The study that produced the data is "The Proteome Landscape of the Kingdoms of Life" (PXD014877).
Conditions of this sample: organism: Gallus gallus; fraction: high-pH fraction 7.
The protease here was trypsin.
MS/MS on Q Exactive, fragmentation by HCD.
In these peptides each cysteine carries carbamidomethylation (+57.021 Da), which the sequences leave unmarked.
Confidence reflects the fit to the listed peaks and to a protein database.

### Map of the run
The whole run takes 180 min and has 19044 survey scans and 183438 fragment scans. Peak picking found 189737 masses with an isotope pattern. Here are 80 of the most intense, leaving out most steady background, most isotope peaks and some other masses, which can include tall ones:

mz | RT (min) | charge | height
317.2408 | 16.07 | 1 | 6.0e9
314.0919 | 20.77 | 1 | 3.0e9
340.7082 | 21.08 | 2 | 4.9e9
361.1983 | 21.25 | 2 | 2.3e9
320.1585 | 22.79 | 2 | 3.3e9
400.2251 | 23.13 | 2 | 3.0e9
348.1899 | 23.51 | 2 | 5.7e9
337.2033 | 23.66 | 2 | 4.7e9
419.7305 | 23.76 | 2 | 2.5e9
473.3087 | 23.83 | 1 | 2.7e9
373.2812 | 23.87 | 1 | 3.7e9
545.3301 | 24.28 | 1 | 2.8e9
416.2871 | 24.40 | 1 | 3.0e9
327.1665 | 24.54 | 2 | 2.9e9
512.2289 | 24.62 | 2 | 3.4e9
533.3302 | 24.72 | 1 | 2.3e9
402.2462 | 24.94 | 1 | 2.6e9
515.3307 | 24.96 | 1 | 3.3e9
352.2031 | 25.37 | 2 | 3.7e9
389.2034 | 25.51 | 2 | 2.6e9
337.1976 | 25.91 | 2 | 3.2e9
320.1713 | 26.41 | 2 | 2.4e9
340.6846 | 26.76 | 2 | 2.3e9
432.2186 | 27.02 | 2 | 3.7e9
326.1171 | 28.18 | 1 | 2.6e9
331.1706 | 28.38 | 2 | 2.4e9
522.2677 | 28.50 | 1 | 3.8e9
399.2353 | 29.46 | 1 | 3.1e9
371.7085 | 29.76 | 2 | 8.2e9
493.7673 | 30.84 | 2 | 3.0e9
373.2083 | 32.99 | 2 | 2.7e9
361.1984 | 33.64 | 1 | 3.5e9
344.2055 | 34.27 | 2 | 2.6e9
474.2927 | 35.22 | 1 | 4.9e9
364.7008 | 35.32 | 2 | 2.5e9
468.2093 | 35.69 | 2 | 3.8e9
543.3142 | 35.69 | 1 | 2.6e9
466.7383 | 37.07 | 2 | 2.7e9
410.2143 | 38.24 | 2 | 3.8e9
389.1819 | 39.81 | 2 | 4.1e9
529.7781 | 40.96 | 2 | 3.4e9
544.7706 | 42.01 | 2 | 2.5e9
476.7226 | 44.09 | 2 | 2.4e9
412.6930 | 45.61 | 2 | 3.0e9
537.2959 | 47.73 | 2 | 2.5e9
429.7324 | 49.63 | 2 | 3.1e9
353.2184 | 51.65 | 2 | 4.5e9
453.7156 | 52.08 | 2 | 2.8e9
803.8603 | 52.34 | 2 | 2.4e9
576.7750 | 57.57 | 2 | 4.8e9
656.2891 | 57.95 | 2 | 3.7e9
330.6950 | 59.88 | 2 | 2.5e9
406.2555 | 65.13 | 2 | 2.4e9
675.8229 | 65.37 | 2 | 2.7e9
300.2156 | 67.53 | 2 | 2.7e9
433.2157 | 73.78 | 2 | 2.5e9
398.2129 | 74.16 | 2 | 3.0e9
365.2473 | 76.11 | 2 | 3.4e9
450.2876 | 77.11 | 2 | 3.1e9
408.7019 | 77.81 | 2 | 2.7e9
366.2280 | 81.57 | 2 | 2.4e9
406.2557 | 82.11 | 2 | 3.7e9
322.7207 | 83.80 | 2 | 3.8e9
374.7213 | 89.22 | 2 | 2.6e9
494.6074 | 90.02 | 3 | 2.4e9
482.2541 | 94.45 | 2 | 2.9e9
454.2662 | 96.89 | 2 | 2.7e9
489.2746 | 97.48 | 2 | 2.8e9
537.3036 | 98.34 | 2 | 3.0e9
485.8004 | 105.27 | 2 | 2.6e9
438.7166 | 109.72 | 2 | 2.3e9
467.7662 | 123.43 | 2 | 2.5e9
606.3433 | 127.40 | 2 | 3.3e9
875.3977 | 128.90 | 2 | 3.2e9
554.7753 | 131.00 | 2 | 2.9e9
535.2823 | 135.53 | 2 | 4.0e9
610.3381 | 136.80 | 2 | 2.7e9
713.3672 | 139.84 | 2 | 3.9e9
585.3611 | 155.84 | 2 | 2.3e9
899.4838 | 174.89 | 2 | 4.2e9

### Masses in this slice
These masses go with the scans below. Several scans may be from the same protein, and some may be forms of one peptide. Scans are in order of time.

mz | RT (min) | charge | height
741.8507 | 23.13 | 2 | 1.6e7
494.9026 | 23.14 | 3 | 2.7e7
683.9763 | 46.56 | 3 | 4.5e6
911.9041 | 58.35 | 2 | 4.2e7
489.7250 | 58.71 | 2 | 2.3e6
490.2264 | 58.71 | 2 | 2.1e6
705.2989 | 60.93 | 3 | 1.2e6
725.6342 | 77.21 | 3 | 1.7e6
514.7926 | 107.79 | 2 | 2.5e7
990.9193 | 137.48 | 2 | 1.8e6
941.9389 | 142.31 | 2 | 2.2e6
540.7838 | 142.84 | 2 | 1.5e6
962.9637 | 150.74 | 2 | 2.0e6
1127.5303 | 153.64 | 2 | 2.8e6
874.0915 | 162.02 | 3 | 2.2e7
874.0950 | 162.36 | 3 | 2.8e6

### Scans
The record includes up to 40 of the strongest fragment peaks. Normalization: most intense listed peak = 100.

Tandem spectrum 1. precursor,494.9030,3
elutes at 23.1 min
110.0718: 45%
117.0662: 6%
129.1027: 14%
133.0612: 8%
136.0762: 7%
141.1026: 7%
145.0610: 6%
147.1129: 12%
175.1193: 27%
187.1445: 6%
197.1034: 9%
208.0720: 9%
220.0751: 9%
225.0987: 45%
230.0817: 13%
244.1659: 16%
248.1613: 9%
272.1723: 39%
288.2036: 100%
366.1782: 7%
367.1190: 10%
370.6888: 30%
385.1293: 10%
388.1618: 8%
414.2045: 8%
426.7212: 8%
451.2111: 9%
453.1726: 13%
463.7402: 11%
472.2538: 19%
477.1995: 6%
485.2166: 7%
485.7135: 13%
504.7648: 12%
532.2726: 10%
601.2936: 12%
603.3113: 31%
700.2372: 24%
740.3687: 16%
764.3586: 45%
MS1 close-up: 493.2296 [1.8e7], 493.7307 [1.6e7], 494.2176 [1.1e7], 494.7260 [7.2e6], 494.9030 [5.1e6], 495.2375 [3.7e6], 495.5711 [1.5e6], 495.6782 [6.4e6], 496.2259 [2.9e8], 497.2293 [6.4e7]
Candidates:
1. GSSNEGVGHSQAGAPK [probable]
Fragment matches:
| m/z | ion |
|---|---|
| 147.1129 | y1 |
| 244.1659 | y2 |
| 426.7212 | y9++ |
| 504.7648 | y11++ |
| 145.0610 | b2 |
| 129.1027 | y1-H2O |
| 117.0662 | a2 |
| 110.0718 | Imm-H |

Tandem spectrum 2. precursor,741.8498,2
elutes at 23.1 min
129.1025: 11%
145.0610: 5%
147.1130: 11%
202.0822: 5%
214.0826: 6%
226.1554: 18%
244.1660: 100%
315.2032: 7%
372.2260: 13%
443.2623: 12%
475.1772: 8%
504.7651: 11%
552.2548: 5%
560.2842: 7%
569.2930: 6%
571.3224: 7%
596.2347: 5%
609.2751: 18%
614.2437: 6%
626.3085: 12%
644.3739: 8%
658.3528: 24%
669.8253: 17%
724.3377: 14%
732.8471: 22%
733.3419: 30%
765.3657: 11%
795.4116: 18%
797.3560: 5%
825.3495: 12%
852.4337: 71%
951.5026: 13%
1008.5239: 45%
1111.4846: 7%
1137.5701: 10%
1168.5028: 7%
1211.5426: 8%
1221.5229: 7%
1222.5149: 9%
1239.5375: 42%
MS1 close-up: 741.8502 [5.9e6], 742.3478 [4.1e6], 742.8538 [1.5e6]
Same neutral mass as scan 1, at another charge and at about the same time. The peaks in common include scan 1's b2, y1, y2 and y11++.
Candidates:
1. GSSNEGVGHSQAGAPK [secure]
Fragment matches:
| m/z | ion |
|---|---|
| 147.1130 | y1 |
| 244.1660 | y2 |
| 315.2032 | y3 |
| 372.2260 | y4 |
| 443.2623 | y5 |
| 571.3224 | y6 |
| 658.3528 | y7 |
| 795.4116 | y8 |
| 852.4337 | y9 |
| 951.5026 | y10 |
| 1008.5239 | y11 |
| 504.7651 | y11++ |
| 1137.5701 | y12 |
| 569.2930 | y12++ |
| 626.3085 | y13++ |
| 669.8253 | y14++ |
| 145.0610 | b2 |
| 475.1772 | b5 |
| 825.3495 | b9 |
| 1111.4846 | b12 |
| 1168.5028 | b13 |
| 1239.5375 | b14 |
| 129.1025 | y1-H2O |
| 226.1554 | y2-H2O |
| 560.2842 | y12-H2O++ |
| 214.0826 | b3-H2O |
| 614.2437 | b7-NH3 |
| 1221.5229 | b14-H2O |
| 1222.5149 | b14-NH3 |
| 797.3560 | a9 |
| 1211.5426 | a14 |
| 732.8471 | prec-H2O++ |
| 733.3419 | prec-NH3++ |
| 202.0822 | int. SN |

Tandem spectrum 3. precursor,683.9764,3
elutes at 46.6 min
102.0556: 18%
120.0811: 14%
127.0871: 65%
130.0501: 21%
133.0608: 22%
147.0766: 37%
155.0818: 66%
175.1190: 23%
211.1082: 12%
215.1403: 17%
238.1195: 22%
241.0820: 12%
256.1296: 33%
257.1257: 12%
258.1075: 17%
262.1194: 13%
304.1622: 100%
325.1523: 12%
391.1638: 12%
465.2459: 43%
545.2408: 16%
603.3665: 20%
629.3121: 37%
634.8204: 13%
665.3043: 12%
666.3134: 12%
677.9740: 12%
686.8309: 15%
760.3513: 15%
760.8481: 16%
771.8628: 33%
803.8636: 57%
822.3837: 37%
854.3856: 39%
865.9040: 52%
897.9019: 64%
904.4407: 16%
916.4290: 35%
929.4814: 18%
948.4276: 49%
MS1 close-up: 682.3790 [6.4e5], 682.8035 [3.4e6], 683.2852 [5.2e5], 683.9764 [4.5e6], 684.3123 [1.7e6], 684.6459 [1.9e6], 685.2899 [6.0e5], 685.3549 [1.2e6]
Candidates:
1. GPTSTSM(ox)DNVDGTPVRDER [secure]
Fragment matches:
| m/z | ion |
|---|---|
| 175.1190 | y1 |
| 304.1622 | y2 |
| 929.4814 | y8 |
| 465.2459 | y8++ |
| 629.3121 | y11++ |
| 686.8309 | y12++ |
| 760.3513 | y13++ |
| 803.8636 | y14++ |
| 854.3856 | y15++ |
| 897.9019 | y16++ |
| 948.4276 | y17++ |
| 155.0818 | b2 |
| 256.1296 | b3 |
| 771.8628 | y14-CH4SO++ |
| 822.3837 | y15-CH4SO++ |
| 865.9040 | y16-CH4SO++ |
| 916.4290 | y17-CH4SO++ |
| 238.1195 | b3-H2O |
| 325.1523 | b4-H2O |
| 127.0871 | a2 |
| 677.9740 | prec-H2O+++ |
| 102.0556 | Imm-E |
| 760.8481 | y13++ 13C |

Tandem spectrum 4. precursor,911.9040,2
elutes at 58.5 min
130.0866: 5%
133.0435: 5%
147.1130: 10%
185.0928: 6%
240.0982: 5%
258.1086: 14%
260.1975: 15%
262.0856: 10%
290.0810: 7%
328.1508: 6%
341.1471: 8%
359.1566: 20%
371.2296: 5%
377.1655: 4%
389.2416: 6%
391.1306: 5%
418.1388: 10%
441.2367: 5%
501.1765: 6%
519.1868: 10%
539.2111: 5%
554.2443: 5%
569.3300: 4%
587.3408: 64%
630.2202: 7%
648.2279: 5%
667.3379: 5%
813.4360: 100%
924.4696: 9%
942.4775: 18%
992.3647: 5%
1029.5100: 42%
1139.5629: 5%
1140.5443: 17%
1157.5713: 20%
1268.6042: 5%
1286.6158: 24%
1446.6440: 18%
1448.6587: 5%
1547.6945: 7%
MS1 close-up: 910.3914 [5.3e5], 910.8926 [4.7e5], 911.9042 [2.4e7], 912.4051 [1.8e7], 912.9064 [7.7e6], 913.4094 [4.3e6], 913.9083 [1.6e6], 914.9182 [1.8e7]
Candidates:
1. SSTTCEQSEPEPTELK [secure]
Fragment matches:
| m/z | ion |
|---|---|
| 147.1130 | y1 |
| 260.1975 | y2 |
| 389.2416 | y3 |
| 587.3408 | y5 |
| 813.4360 | y7 |
| 942.4775 | y8 |
| 1029.5100 | y9 |
| 1157.5713 | y10 |
| 1286.6158 | y11 |
| 1446.6440 | y12 |
| 1547.6945 | y13 |
| 377.1655 | b4 |
| 130.0866 | y1-NH3 |
| 371.2296 | y3-H2O |
| 569.3300 | y5-H2O |
| 924.4696 | y8-H2O |
| 1139.5629 | y10-H2O |
| 1140.5443 | y10-NH3 |
| 1268.6042 | y11-H2O |
| 258.1086 | b3-H2O |
| 359.1566 | b4-H2O |
| 519.1868 | b5-H2O |
| 648.2279 | b6-H2O |
| 992.3647 | b9-H2O |
| 262.0856 | int. TC |
| 290.0810 | int. CE |
| 328.1508 | int. EPT |
| 391.1306 | int. TCE |
| 418.1388 | int. CEQ |
| 441.2367 | int. PTEL |
| 554.2443 | int. PEPTE |
| 133.0435 | Imm-C(cam) |

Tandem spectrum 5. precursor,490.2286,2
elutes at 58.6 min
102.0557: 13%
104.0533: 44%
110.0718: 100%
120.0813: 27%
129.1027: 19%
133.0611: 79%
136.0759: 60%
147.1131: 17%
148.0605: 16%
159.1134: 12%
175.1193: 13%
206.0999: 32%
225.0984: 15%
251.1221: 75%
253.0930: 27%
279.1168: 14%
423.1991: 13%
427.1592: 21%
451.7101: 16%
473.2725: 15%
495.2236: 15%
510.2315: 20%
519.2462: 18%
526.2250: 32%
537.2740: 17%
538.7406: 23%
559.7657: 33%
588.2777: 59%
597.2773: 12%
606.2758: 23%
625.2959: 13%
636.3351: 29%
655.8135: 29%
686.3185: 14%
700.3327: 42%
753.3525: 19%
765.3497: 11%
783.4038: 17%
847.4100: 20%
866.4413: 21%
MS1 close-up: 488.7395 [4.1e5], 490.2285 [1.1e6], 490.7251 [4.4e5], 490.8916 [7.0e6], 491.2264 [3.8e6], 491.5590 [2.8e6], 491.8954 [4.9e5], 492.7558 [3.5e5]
Candidates:
1. MFYAM(ox)ATK selected as M+1 [favoured]
Fragment matches:
| m/z | ion |
|---|---|
| 147.1131 | y1 |
| 537.2740 | y5 |
| 700.3327 | y6 |
| 847.4100 | y7 |
| 279.1168 | b2 |
| 129.1027 | y1-H2O |
| 473.2725 | y5-CH4SO |
| 636.3351 | y6-CH4SO |
| 783.4038 | y7-CH4SO |
| 251.1221 | a2 |
| 104.0533 | Imm-M |
| 120.0813 | Imm-F |
| 136.0759 | Imm-Y |

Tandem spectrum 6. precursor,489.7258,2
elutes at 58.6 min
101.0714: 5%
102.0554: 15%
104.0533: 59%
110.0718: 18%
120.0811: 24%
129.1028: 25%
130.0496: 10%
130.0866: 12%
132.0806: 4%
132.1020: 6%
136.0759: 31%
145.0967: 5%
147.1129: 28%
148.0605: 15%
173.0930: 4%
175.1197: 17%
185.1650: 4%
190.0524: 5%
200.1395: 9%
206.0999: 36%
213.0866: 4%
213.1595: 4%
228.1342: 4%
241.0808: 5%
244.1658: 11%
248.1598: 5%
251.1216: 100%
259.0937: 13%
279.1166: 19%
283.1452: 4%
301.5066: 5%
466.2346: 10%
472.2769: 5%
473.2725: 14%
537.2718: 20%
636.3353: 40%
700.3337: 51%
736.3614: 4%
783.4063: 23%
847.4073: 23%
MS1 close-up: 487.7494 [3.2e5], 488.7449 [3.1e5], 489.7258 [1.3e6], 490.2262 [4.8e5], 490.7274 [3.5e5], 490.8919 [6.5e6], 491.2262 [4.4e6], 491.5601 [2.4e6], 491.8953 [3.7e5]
Candidates:
1. MFYAM(ox)ATK [secure]
Fragment matches:
| m/z | ion |
|---|---|
| 147.1129 | y1 |
| 248.1598 | y2 |
| 466.2346 | y4 |
| 537.2718 | y5 |
| 700.3337 | y6 |
| 847.4073 | y7 |
| 279.1166 | b2 |
| 129.1028 | y1-H2O |
| 130.0866 | y1-NH3 |
| 473.2725 | y5-CH4SO |
| 636.3353 | y6-CH4SO |
| 783.4063 | y7-CH4SO |
| 251.1216 | a2 |
| 145.0967 | int. AT-CO |
| 173.0930 | int. AT |
| 104.0533 | Imm-M |
| 120.0811 | Imm-F |
| 136.0759 | Imm-Y |

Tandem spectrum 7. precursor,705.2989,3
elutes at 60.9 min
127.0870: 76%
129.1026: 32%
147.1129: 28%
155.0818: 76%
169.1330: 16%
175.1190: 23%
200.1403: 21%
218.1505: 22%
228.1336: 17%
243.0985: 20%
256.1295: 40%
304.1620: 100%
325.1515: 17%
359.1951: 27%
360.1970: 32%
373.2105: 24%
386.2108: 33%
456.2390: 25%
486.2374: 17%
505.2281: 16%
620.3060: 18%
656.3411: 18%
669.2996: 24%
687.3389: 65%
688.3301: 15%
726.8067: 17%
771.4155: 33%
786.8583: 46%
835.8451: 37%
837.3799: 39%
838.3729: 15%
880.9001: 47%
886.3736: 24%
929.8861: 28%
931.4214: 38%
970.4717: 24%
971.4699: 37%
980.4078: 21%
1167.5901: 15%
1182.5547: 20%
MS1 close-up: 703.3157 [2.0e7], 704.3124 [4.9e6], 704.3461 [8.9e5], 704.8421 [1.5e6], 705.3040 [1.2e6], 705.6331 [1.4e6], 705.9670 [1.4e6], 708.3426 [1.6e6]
Against scan 3, this peptide measures about 63.97 Da heavier. Shared peaks include scan 3's b2, b3, y1 and y2. Shifted by that mass, divided by the ion's charge: that scan's y14++ to 835.8451, y15++ to 886.3736, y16++ to 929.8861, y17++ to 980.4078.
Candidates:
1. GPTSTSMDNVDGT(ph)PVRDER [probable]
Fragment matches:
| m/z | ion |
|---|---|
| 175.1190 | y1 |
| 304.1620 | y2 |
| 771.4155 | y6 |
| 386.2108 | y6++ |
| 505.2281 | y8++ |
| 669.2996 | y11++ |
| 726.8067 | y12++ |
| 835.8451 | y14++ |
| 886.3736 | y15++ |
| 929.8861 | y16++ |
| 980.4078 | y17++ |
| 155.0818 | b2 |
| 256.1295 | b3 |
| 656.3411 | y5-H2O |
| 456.2390 | y8-H3PO4++ |
| 620.3060 | y11-H3PO4++ |
| 786.8583 | y14-H3PO4++ |
| 837.3799 | y15-H3PO4++ |
| 880.9001 | y16-H3PO4++ |
| 931.4214 | y17-H3PO4++ |
| 325.1515 | b4-H2O |
| 127.0870 | a2 |
| 228.1336 | a3 |

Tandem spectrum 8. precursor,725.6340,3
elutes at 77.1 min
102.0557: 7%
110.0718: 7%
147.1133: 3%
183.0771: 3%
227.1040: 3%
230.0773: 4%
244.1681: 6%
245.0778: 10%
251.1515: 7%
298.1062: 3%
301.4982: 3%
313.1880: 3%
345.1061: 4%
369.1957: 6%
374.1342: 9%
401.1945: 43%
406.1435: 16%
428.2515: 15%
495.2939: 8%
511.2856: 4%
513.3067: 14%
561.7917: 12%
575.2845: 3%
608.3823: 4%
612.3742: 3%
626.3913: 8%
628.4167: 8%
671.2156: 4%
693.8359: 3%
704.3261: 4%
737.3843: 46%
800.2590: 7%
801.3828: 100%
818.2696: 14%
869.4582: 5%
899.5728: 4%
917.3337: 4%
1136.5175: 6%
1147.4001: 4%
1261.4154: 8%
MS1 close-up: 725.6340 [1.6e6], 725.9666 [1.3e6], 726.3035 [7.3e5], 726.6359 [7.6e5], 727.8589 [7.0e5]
Candidates:
1. EADEDEEVDDNIPEM(ox)PSPK [secure]
Fragment matches:
| m/z | ion |
|---|---|
| 147.1133 | y1 |
| 244.1681 | y2 |
| 428.2515 | y4 |
| 575.2845 | y5 |
| 704.3261 | y6 |
| 801.3828 | y7 |
| 401.1945 | y7++ |
| 818.2696 | b7 |
| 917.3337 | b8 |
| 1147.4001 | b10 |
| 1261.4154 | b11 |
| 313.1880 | y3-H2O |
| 511.2856 | y5-CH4SO |
| 737.3843 | y7-CH4SO |
| 369.1957 | y7-CH4SO++ |
| 183.0771 | b2-H2O |
| 298.1062 | b3-H2O |
| 671.2156 | b6-H2O |
| 800.2590 | b7-H2O |
| 102.0557 | a1 |
| 227.1040 | int. PE |
| 230.0773 | int. DN |
| 245.0778 | int. DE |
| 345.1061 | int. DDN |

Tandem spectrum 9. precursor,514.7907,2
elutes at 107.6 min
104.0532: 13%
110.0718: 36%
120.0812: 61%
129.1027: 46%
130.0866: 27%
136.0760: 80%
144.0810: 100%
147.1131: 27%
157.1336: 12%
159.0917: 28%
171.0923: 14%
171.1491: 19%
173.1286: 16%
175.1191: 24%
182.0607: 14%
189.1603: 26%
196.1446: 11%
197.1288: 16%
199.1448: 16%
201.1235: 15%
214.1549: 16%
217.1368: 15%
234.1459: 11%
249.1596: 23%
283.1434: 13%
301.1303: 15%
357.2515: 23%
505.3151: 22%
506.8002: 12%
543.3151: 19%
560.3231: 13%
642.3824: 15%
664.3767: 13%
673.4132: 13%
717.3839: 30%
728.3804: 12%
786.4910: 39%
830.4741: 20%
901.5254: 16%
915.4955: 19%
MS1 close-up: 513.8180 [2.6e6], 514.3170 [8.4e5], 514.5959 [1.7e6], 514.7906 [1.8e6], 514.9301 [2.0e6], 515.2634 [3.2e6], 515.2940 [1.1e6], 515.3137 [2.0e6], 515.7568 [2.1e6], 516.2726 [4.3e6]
Candidates:
1. ISWVGEPIK [probable]
Fragment matches:
| m/z | ion |
|---|---|
| 147.1131 | y1 |
| 357.2515 | y3 |
| 543.3151 | y5 |
| 642.3824 | y6 |
| 915.4955 | y8 |
| 201.1235 | b2 |
| 129.1027 | y1-H2O |
| 130.0866 | y1-NH3 |
| 173.1286 | a2 |
| 159.0917 | Imm-W |

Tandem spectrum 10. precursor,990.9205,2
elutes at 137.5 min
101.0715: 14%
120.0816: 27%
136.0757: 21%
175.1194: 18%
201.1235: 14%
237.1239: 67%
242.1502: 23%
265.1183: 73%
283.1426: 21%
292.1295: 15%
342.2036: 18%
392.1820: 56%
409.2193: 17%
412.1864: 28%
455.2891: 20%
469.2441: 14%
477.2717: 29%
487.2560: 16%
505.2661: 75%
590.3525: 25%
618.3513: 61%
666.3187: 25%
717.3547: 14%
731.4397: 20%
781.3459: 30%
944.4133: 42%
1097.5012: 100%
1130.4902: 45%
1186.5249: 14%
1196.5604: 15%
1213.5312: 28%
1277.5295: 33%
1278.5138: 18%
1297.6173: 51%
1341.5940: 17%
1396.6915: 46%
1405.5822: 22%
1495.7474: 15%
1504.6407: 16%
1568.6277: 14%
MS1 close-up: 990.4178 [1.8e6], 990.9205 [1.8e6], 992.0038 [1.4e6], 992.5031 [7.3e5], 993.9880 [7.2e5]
Candidates:
1. TYFYQM(ox)WYDQEYAR selected as M+1 [secure]
Fragment matches:
| m/z | ion |
|---|---|
| 175.1194 | y1 |
| 409.2193 | y3 |
| 666.3187 | y5 |
| 781.3459 | y6 |
| 944.4133 | y7 |
| 1130.4902 | y8 |
| 1277.5295 | y9 |
| 1405.5822 | y10 |
| 265.1183 | b2 |
| 412.1864 | b3 |
| 1213.5312 | y9-CH4SO |
| 1341.5940 | y10-CH4SO |
| 1504.6407 | y11-CH4SO |
| 237.1239 | a2 |
| 101.0715 | Imm-Q |
| 120.0816 | Imm-F |
| 136.0757 | Imm-Y |

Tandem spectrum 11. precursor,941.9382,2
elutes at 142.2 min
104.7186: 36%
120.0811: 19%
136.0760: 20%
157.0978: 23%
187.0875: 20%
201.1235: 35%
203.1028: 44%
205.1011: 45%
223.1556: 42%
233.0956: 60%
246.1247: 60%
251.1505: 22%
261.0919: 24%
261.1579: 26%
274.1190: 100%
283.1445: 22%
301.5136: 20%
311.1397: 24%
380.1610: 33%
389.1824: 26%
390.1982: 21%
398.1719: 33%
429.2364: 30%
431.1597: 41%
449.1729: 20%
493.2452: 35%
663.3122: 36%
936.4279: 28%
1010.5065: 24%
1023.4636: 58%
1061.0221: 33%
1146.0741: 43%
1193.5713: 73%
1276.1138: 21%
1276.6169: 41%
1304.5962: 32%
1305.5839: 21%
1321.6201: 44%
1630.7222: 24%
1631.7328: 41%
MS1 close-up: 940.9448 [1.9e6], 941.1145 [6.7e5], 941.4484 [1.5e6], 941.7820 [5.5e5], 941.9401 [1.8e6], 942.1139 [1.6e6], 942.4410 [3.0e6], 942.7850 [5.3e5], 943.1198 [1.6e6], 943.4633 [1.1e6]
Candidates:
1. TMESIQGLSSWCLENK [probable]
Fragment matches:
| m/z | ion |
|---|---|
| 261.1579 | y2 |
| 390.1982 | y3 |
| 663.3122 | y5 |
| 936.4279 | y7 |
| 1023.4636 | y8 |
| 1193.5713 | y10 |
| 1321.6201 | y11 |
| 233.0956 | b2 |
| 449.1729 | b4 |
| 1304.5962 | y11-NH3 |
| 431.1597 | b4-H2O |
| 205.1011 | a2 |

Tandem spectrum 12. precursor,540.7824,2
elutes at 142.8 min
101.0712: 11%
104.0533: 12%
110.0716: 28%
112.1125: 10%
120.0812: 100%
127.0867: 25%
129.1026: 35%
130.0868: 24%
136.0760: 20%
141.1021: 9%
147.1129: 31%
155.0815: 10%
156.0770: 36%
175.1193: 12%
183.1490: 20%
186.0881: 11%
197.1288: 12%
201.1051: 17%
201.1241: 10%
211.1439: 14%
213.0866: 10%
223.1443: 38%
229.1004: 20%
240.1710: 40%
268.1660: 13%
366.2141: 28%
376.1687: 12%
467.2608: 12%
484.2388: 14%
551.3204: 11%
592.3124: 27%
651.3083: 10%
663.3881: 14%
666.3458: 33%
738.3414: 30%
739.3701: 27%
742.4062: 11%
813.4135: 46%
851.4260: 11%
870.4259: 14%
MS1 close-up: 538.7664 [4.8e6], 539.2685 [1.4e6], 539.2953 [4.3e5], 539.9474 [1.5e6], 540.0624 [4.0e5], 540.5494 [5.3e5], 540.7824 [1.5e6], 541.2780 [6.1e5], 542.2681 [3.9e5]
Candidates:
1. LPMFPEPLH [secure]
Fragment matches:
| m/z | ion |
|---|---|
| 156.0770 | y1 |
| 366.2141 | y3 |
| 592.3124 | y5 |
| 739.3701 | y6 |
| 870.4259 | y7 |
| 484.2388 | y8++ |
| 211.1439 | b2 |
| 183.1490 | a2 |
| 376.1687 | int. PMF |
| 104.0533 | Imm-M |
| 110.0716 | Imm-H |
| 120.0812 | Imm-F |

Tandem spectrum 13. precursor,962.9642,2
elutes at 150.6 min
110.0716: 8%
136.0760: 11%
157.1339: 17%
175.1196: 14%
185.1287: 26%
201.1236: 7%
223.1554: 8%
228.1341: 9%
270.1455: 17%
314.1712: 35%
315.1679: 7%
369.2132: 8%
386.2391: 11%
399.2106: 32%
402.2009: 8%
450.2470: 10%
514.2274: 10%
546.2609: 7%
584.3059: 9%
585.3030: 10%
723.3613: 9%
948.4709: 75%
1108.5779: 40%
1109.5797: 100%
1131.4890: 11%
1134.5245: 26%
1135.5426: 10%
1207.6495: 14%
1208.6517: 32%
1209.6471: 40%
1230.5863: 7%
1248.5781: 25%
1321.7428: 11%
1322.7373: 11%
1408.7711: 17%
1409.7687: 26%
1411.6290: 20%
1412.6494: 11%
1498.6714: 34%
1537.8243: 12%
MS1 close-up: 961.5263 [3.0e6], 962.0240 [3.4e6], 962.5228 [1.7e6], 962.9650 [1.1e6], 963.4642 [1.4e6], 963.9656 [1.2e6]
Candidates:
1. ALEISYNGEPQSWFQR [secure]
Fragment matches:
| m/z | ion |
|---|---|
| 175.1196 | y1 |
| 450.2470 | y3 |
| 723.3613 | y5 |
| 948.4709 | y7 |
| 1134.5245 | y9 |
| 1248.5781 | y10 |
| 1411.6290 | y11 |
| 1498.6714 | y12 |
| 185.1287 | b2 |
| 314.1712 | b3 |
| 157.1339 | a2 |
| 136.0760 | Imm-Y |

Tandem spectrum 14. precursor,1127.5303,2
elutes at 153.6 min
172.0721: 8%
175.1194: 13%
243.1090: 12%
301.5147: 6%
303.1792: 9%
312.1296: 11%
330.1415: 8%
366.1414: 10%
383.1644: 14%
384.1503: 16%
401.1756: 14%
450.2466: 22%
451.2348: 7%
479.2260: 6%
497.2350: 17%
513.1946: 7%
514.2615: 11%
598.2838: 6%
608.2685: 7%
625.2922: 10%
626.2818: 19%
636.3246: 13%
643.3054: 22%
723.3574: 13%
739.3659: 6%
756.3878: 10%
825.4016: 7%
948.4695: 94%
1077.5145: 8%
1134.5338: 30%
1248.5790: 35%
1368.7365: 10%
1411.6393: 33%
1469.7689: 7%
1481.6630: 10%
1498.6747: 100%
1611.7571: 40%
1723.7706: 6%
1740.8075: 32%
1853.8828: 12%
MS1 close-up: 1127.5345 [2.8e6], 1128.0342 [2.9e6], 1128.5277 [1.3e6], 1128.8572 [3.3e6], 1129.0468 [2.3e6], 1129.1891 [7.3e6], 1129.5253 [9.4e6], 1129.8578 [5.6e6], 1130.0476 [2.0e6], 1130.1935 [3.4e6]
Against scan 13, this peptide measures about 329.13 Da heavier. The peaks in common include that scan's y1, y3, y5, y7, y9, y10, y11 and y12. Moved by the same mass: that scan's b2 to 514.2615 (b6 here), b3 to 643.3054 (b7 here).
Candidates:
1. NGASALEISYNGEPQSWFQR [secure]
Fragment matches:
| m/z | ion |
|---|---|
| 175.1194 | y1 |
| 303.1792 | y2 |
| 450.2466 | y3 |
| 636.3246 | y4 |
| 723.3574 | y5 |
| 948.4695 | y7 |
| 1077.5145 | y8 |
| 1134.5338 | y9 |
| 1248.5790 | y10 |
| 1411.6393 | y11 |
| 1498.6747 | y12 |
| 1611.7571 | y13 |
| 1740.8075 | y14 |
| 1853.8828 | y15 |
| 172.0721 | b2 |
| 243.1090 | b3 |
| 330.1415 | b4 |
| 401.1756 | b5 |
| 514.2615 | b6 |
| 643.3054 | b7 |
| 756.3878 | b8 |
| 1723.7706 | y14-NH3 |
| 312.1296 | b4-H2O |
| 383.1644 | b5-H2O |
| 384.1503 | b5-NH3 |
| 497.2350 | b6-NH3 |
| 625.2922 | b7-H2O |
| 626.2818 | b7-NH3 |
| 739.3659 | b8-NH3 |

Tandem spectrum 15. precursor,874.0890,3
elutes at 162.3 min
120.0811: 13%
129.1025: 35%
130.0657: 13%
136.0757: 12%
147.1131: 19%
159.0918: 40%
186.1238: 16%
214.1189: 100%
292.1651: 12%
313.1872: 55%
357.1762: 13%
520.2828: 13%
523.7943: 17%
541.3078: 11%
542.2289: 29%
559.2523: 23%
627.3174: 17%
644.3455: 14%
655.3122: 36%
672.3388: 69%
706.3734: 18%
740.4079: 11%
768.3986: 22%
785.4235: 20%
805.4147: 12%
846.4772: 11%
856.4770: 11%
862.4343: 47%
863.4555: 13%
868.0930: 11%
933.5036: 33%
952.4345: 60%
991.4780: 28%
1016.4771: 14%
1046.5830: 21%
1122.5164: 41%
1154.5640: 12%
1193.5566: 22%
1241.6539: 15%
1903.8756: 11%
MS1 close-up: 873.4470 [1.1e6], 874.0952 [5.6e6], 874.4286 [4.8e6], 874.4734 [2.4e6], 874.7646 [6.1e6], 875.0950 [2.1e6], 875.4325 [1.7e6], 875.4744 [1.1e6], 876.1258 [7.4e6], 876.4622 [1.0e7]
Candidates:
1. VNVIYKPPSENWAMEGGLDMEIK [probable]
Fragment matches:
| m/z | ion |
|---|---|
| 147.1131 | y1 |
| 520.2828 | y4 |
| 805.4147 | y7 |
| 862.4343 | y8 |
| 991.4780 | y9 |
| 1122.5164 | y10 |
| 1193.5566 | y11 |
| 1903.8756 | y17 |
| 952.4345 | y17++ |
| 1016.4771 | y18++ |
| 1154.5640 | y20++ |
| 214.1189 | b2 |
| 313.1872 | b3 |
| 1241.6539 | b11 |
| 129.1025 | y1-H2O |
| 186.1238 | a2 |
| 868.0930 | prec-H2O+++ |
| 292.1651 | int. YK |
| 357.1762 | int. EGGL |
| 136.0757 | Imm-Y |
| 159.0918 | Imm-W |

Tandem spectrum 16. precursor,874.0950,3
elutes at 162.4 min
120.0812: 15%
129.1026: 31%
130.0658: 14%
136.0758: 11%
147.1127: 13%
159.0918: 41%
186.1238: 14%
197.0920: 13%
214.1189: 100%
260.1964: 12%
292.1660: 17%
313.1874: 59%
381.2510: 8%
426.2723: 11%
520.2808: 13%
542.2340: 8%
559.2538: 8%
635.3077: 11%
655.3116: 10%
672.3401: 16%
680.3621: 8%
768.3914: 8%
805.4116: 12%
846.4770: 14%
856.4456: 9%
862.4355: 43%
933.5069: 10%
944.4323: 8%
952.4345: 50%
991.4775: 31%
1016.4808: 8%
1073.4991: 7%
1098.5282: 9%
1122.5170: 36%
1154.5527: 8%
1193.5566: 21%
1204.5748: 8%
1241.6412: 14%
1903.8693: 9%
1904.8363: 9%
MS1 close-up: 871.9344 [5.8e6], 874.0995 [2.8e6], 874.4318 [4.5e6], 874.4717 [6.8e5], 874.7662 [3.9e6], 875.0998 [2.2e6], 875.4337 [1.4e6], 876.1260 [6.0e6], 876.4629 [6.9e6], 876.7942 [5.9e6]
The same precursor as scan 15 and at about the same time. Recurring here: that scan's y8, y9, y10, y11, y17, y17++, y18++ and y20++.
Candidates:
1. VNVIYKPPSENWAMEGGLDMEIK [secure]
Fragment matches:
| m/z | ion |
|---|---|
| 147.1127 | y1 |
| 260.1964 | y2 |
| 520.2808 | y4 |
| 635.3077 | y5 |
| 805.4116 | y7 |
| 862.4355 | y8 |
| 991.4775 | y9 |
| 1122.5170 | y10 |
| 1193.5566 | y11 |
| 1903.8693 | y17 |
| 952.4345 | y17++ |
| 1016.4808 | y18++ |
| 1154.5527 | y20++ |
| 214.1189 | b2 |
| 313.1874 | b3 |
| 426.2723 | b4 |
| 129.1026 | y1-H2O |
| 197.0920 | b2-NH3 |
| 186.1238 | a2 |
| 292.1660 | int. YK |
| 136.0758 | Imm-Y |
| 159.0918 | Imm-W |

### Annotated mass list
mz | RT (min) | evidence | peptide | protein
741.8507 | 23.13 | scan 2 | GSSNEGVGHSQAGAPK | RPRD2
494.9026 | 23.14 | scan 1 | GSSNEGVGHSQAGAPK | RPRD2
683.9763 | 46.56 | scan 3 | GPTSTSM(ox)DNVDGTPVRDER | RPRD2
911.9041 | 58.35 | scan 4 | SSTTCEQSEPEPTELK | DNMT1
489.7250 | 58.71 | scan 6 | MFYAM(ox)ATK | DNMT1
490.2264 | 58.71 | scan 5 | MFYAM(ox)ATK selected as M+1 (uncertain) | DNMT1, if the peptide is right
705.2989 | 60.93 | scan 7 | GPTSTSMDNVDGT(ph)PVRDER | RPRD2
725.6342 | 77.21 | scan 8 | EADEDEEVDDNIPEM(ox)PSPK | DNMT1
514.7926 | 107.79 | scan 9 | ISWVGEPIK | DNMT1
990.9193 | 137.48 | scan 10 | TYFYQM(ox)WYDQEYAR selected as M+1 | DNMT1
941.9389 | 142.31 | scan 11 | TMESIQGLSSWCLENK | RPRD2
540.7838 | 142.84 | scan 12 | LPMFPEPLH | DNMT1
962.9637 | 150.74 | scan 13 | ALEISYNGEPQSWFQR | DNMT1
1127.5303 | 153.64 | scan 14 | NGASALEISYNGEPQSWFQR | DNMT1
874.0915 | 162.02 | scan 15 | VNVIYKPPSENWAMEGGLDMEIK | DNMT1
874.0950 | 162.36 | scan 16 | VNVIYKPPSENWAMEGGLDMEIK | DNMT1

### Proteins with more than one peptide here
- Scans 1, 2, 3, 7 and 11: 3 peptides of Regulation of nuclear pre-mRNA domain-containing protein 2 (RPRD2, A0A8V1ADY4). These scans cover residues 37-52, 717-735 and 1040-1055 of its 1450 residues.
- Scans 4, 6, 8, 9, 10, 12, 13, 14, 15 and 16: 9 peptides of DNA (cytosine-5)-methyltransferase 1 (DNMT1, Q92072). These scans cover residues 610-628, 643-651, 743-765, 773-786, 832-839, 1035-1050, 1239-1247 and 1294-1313 of its 1537 residues. Scan 5 may belong here too.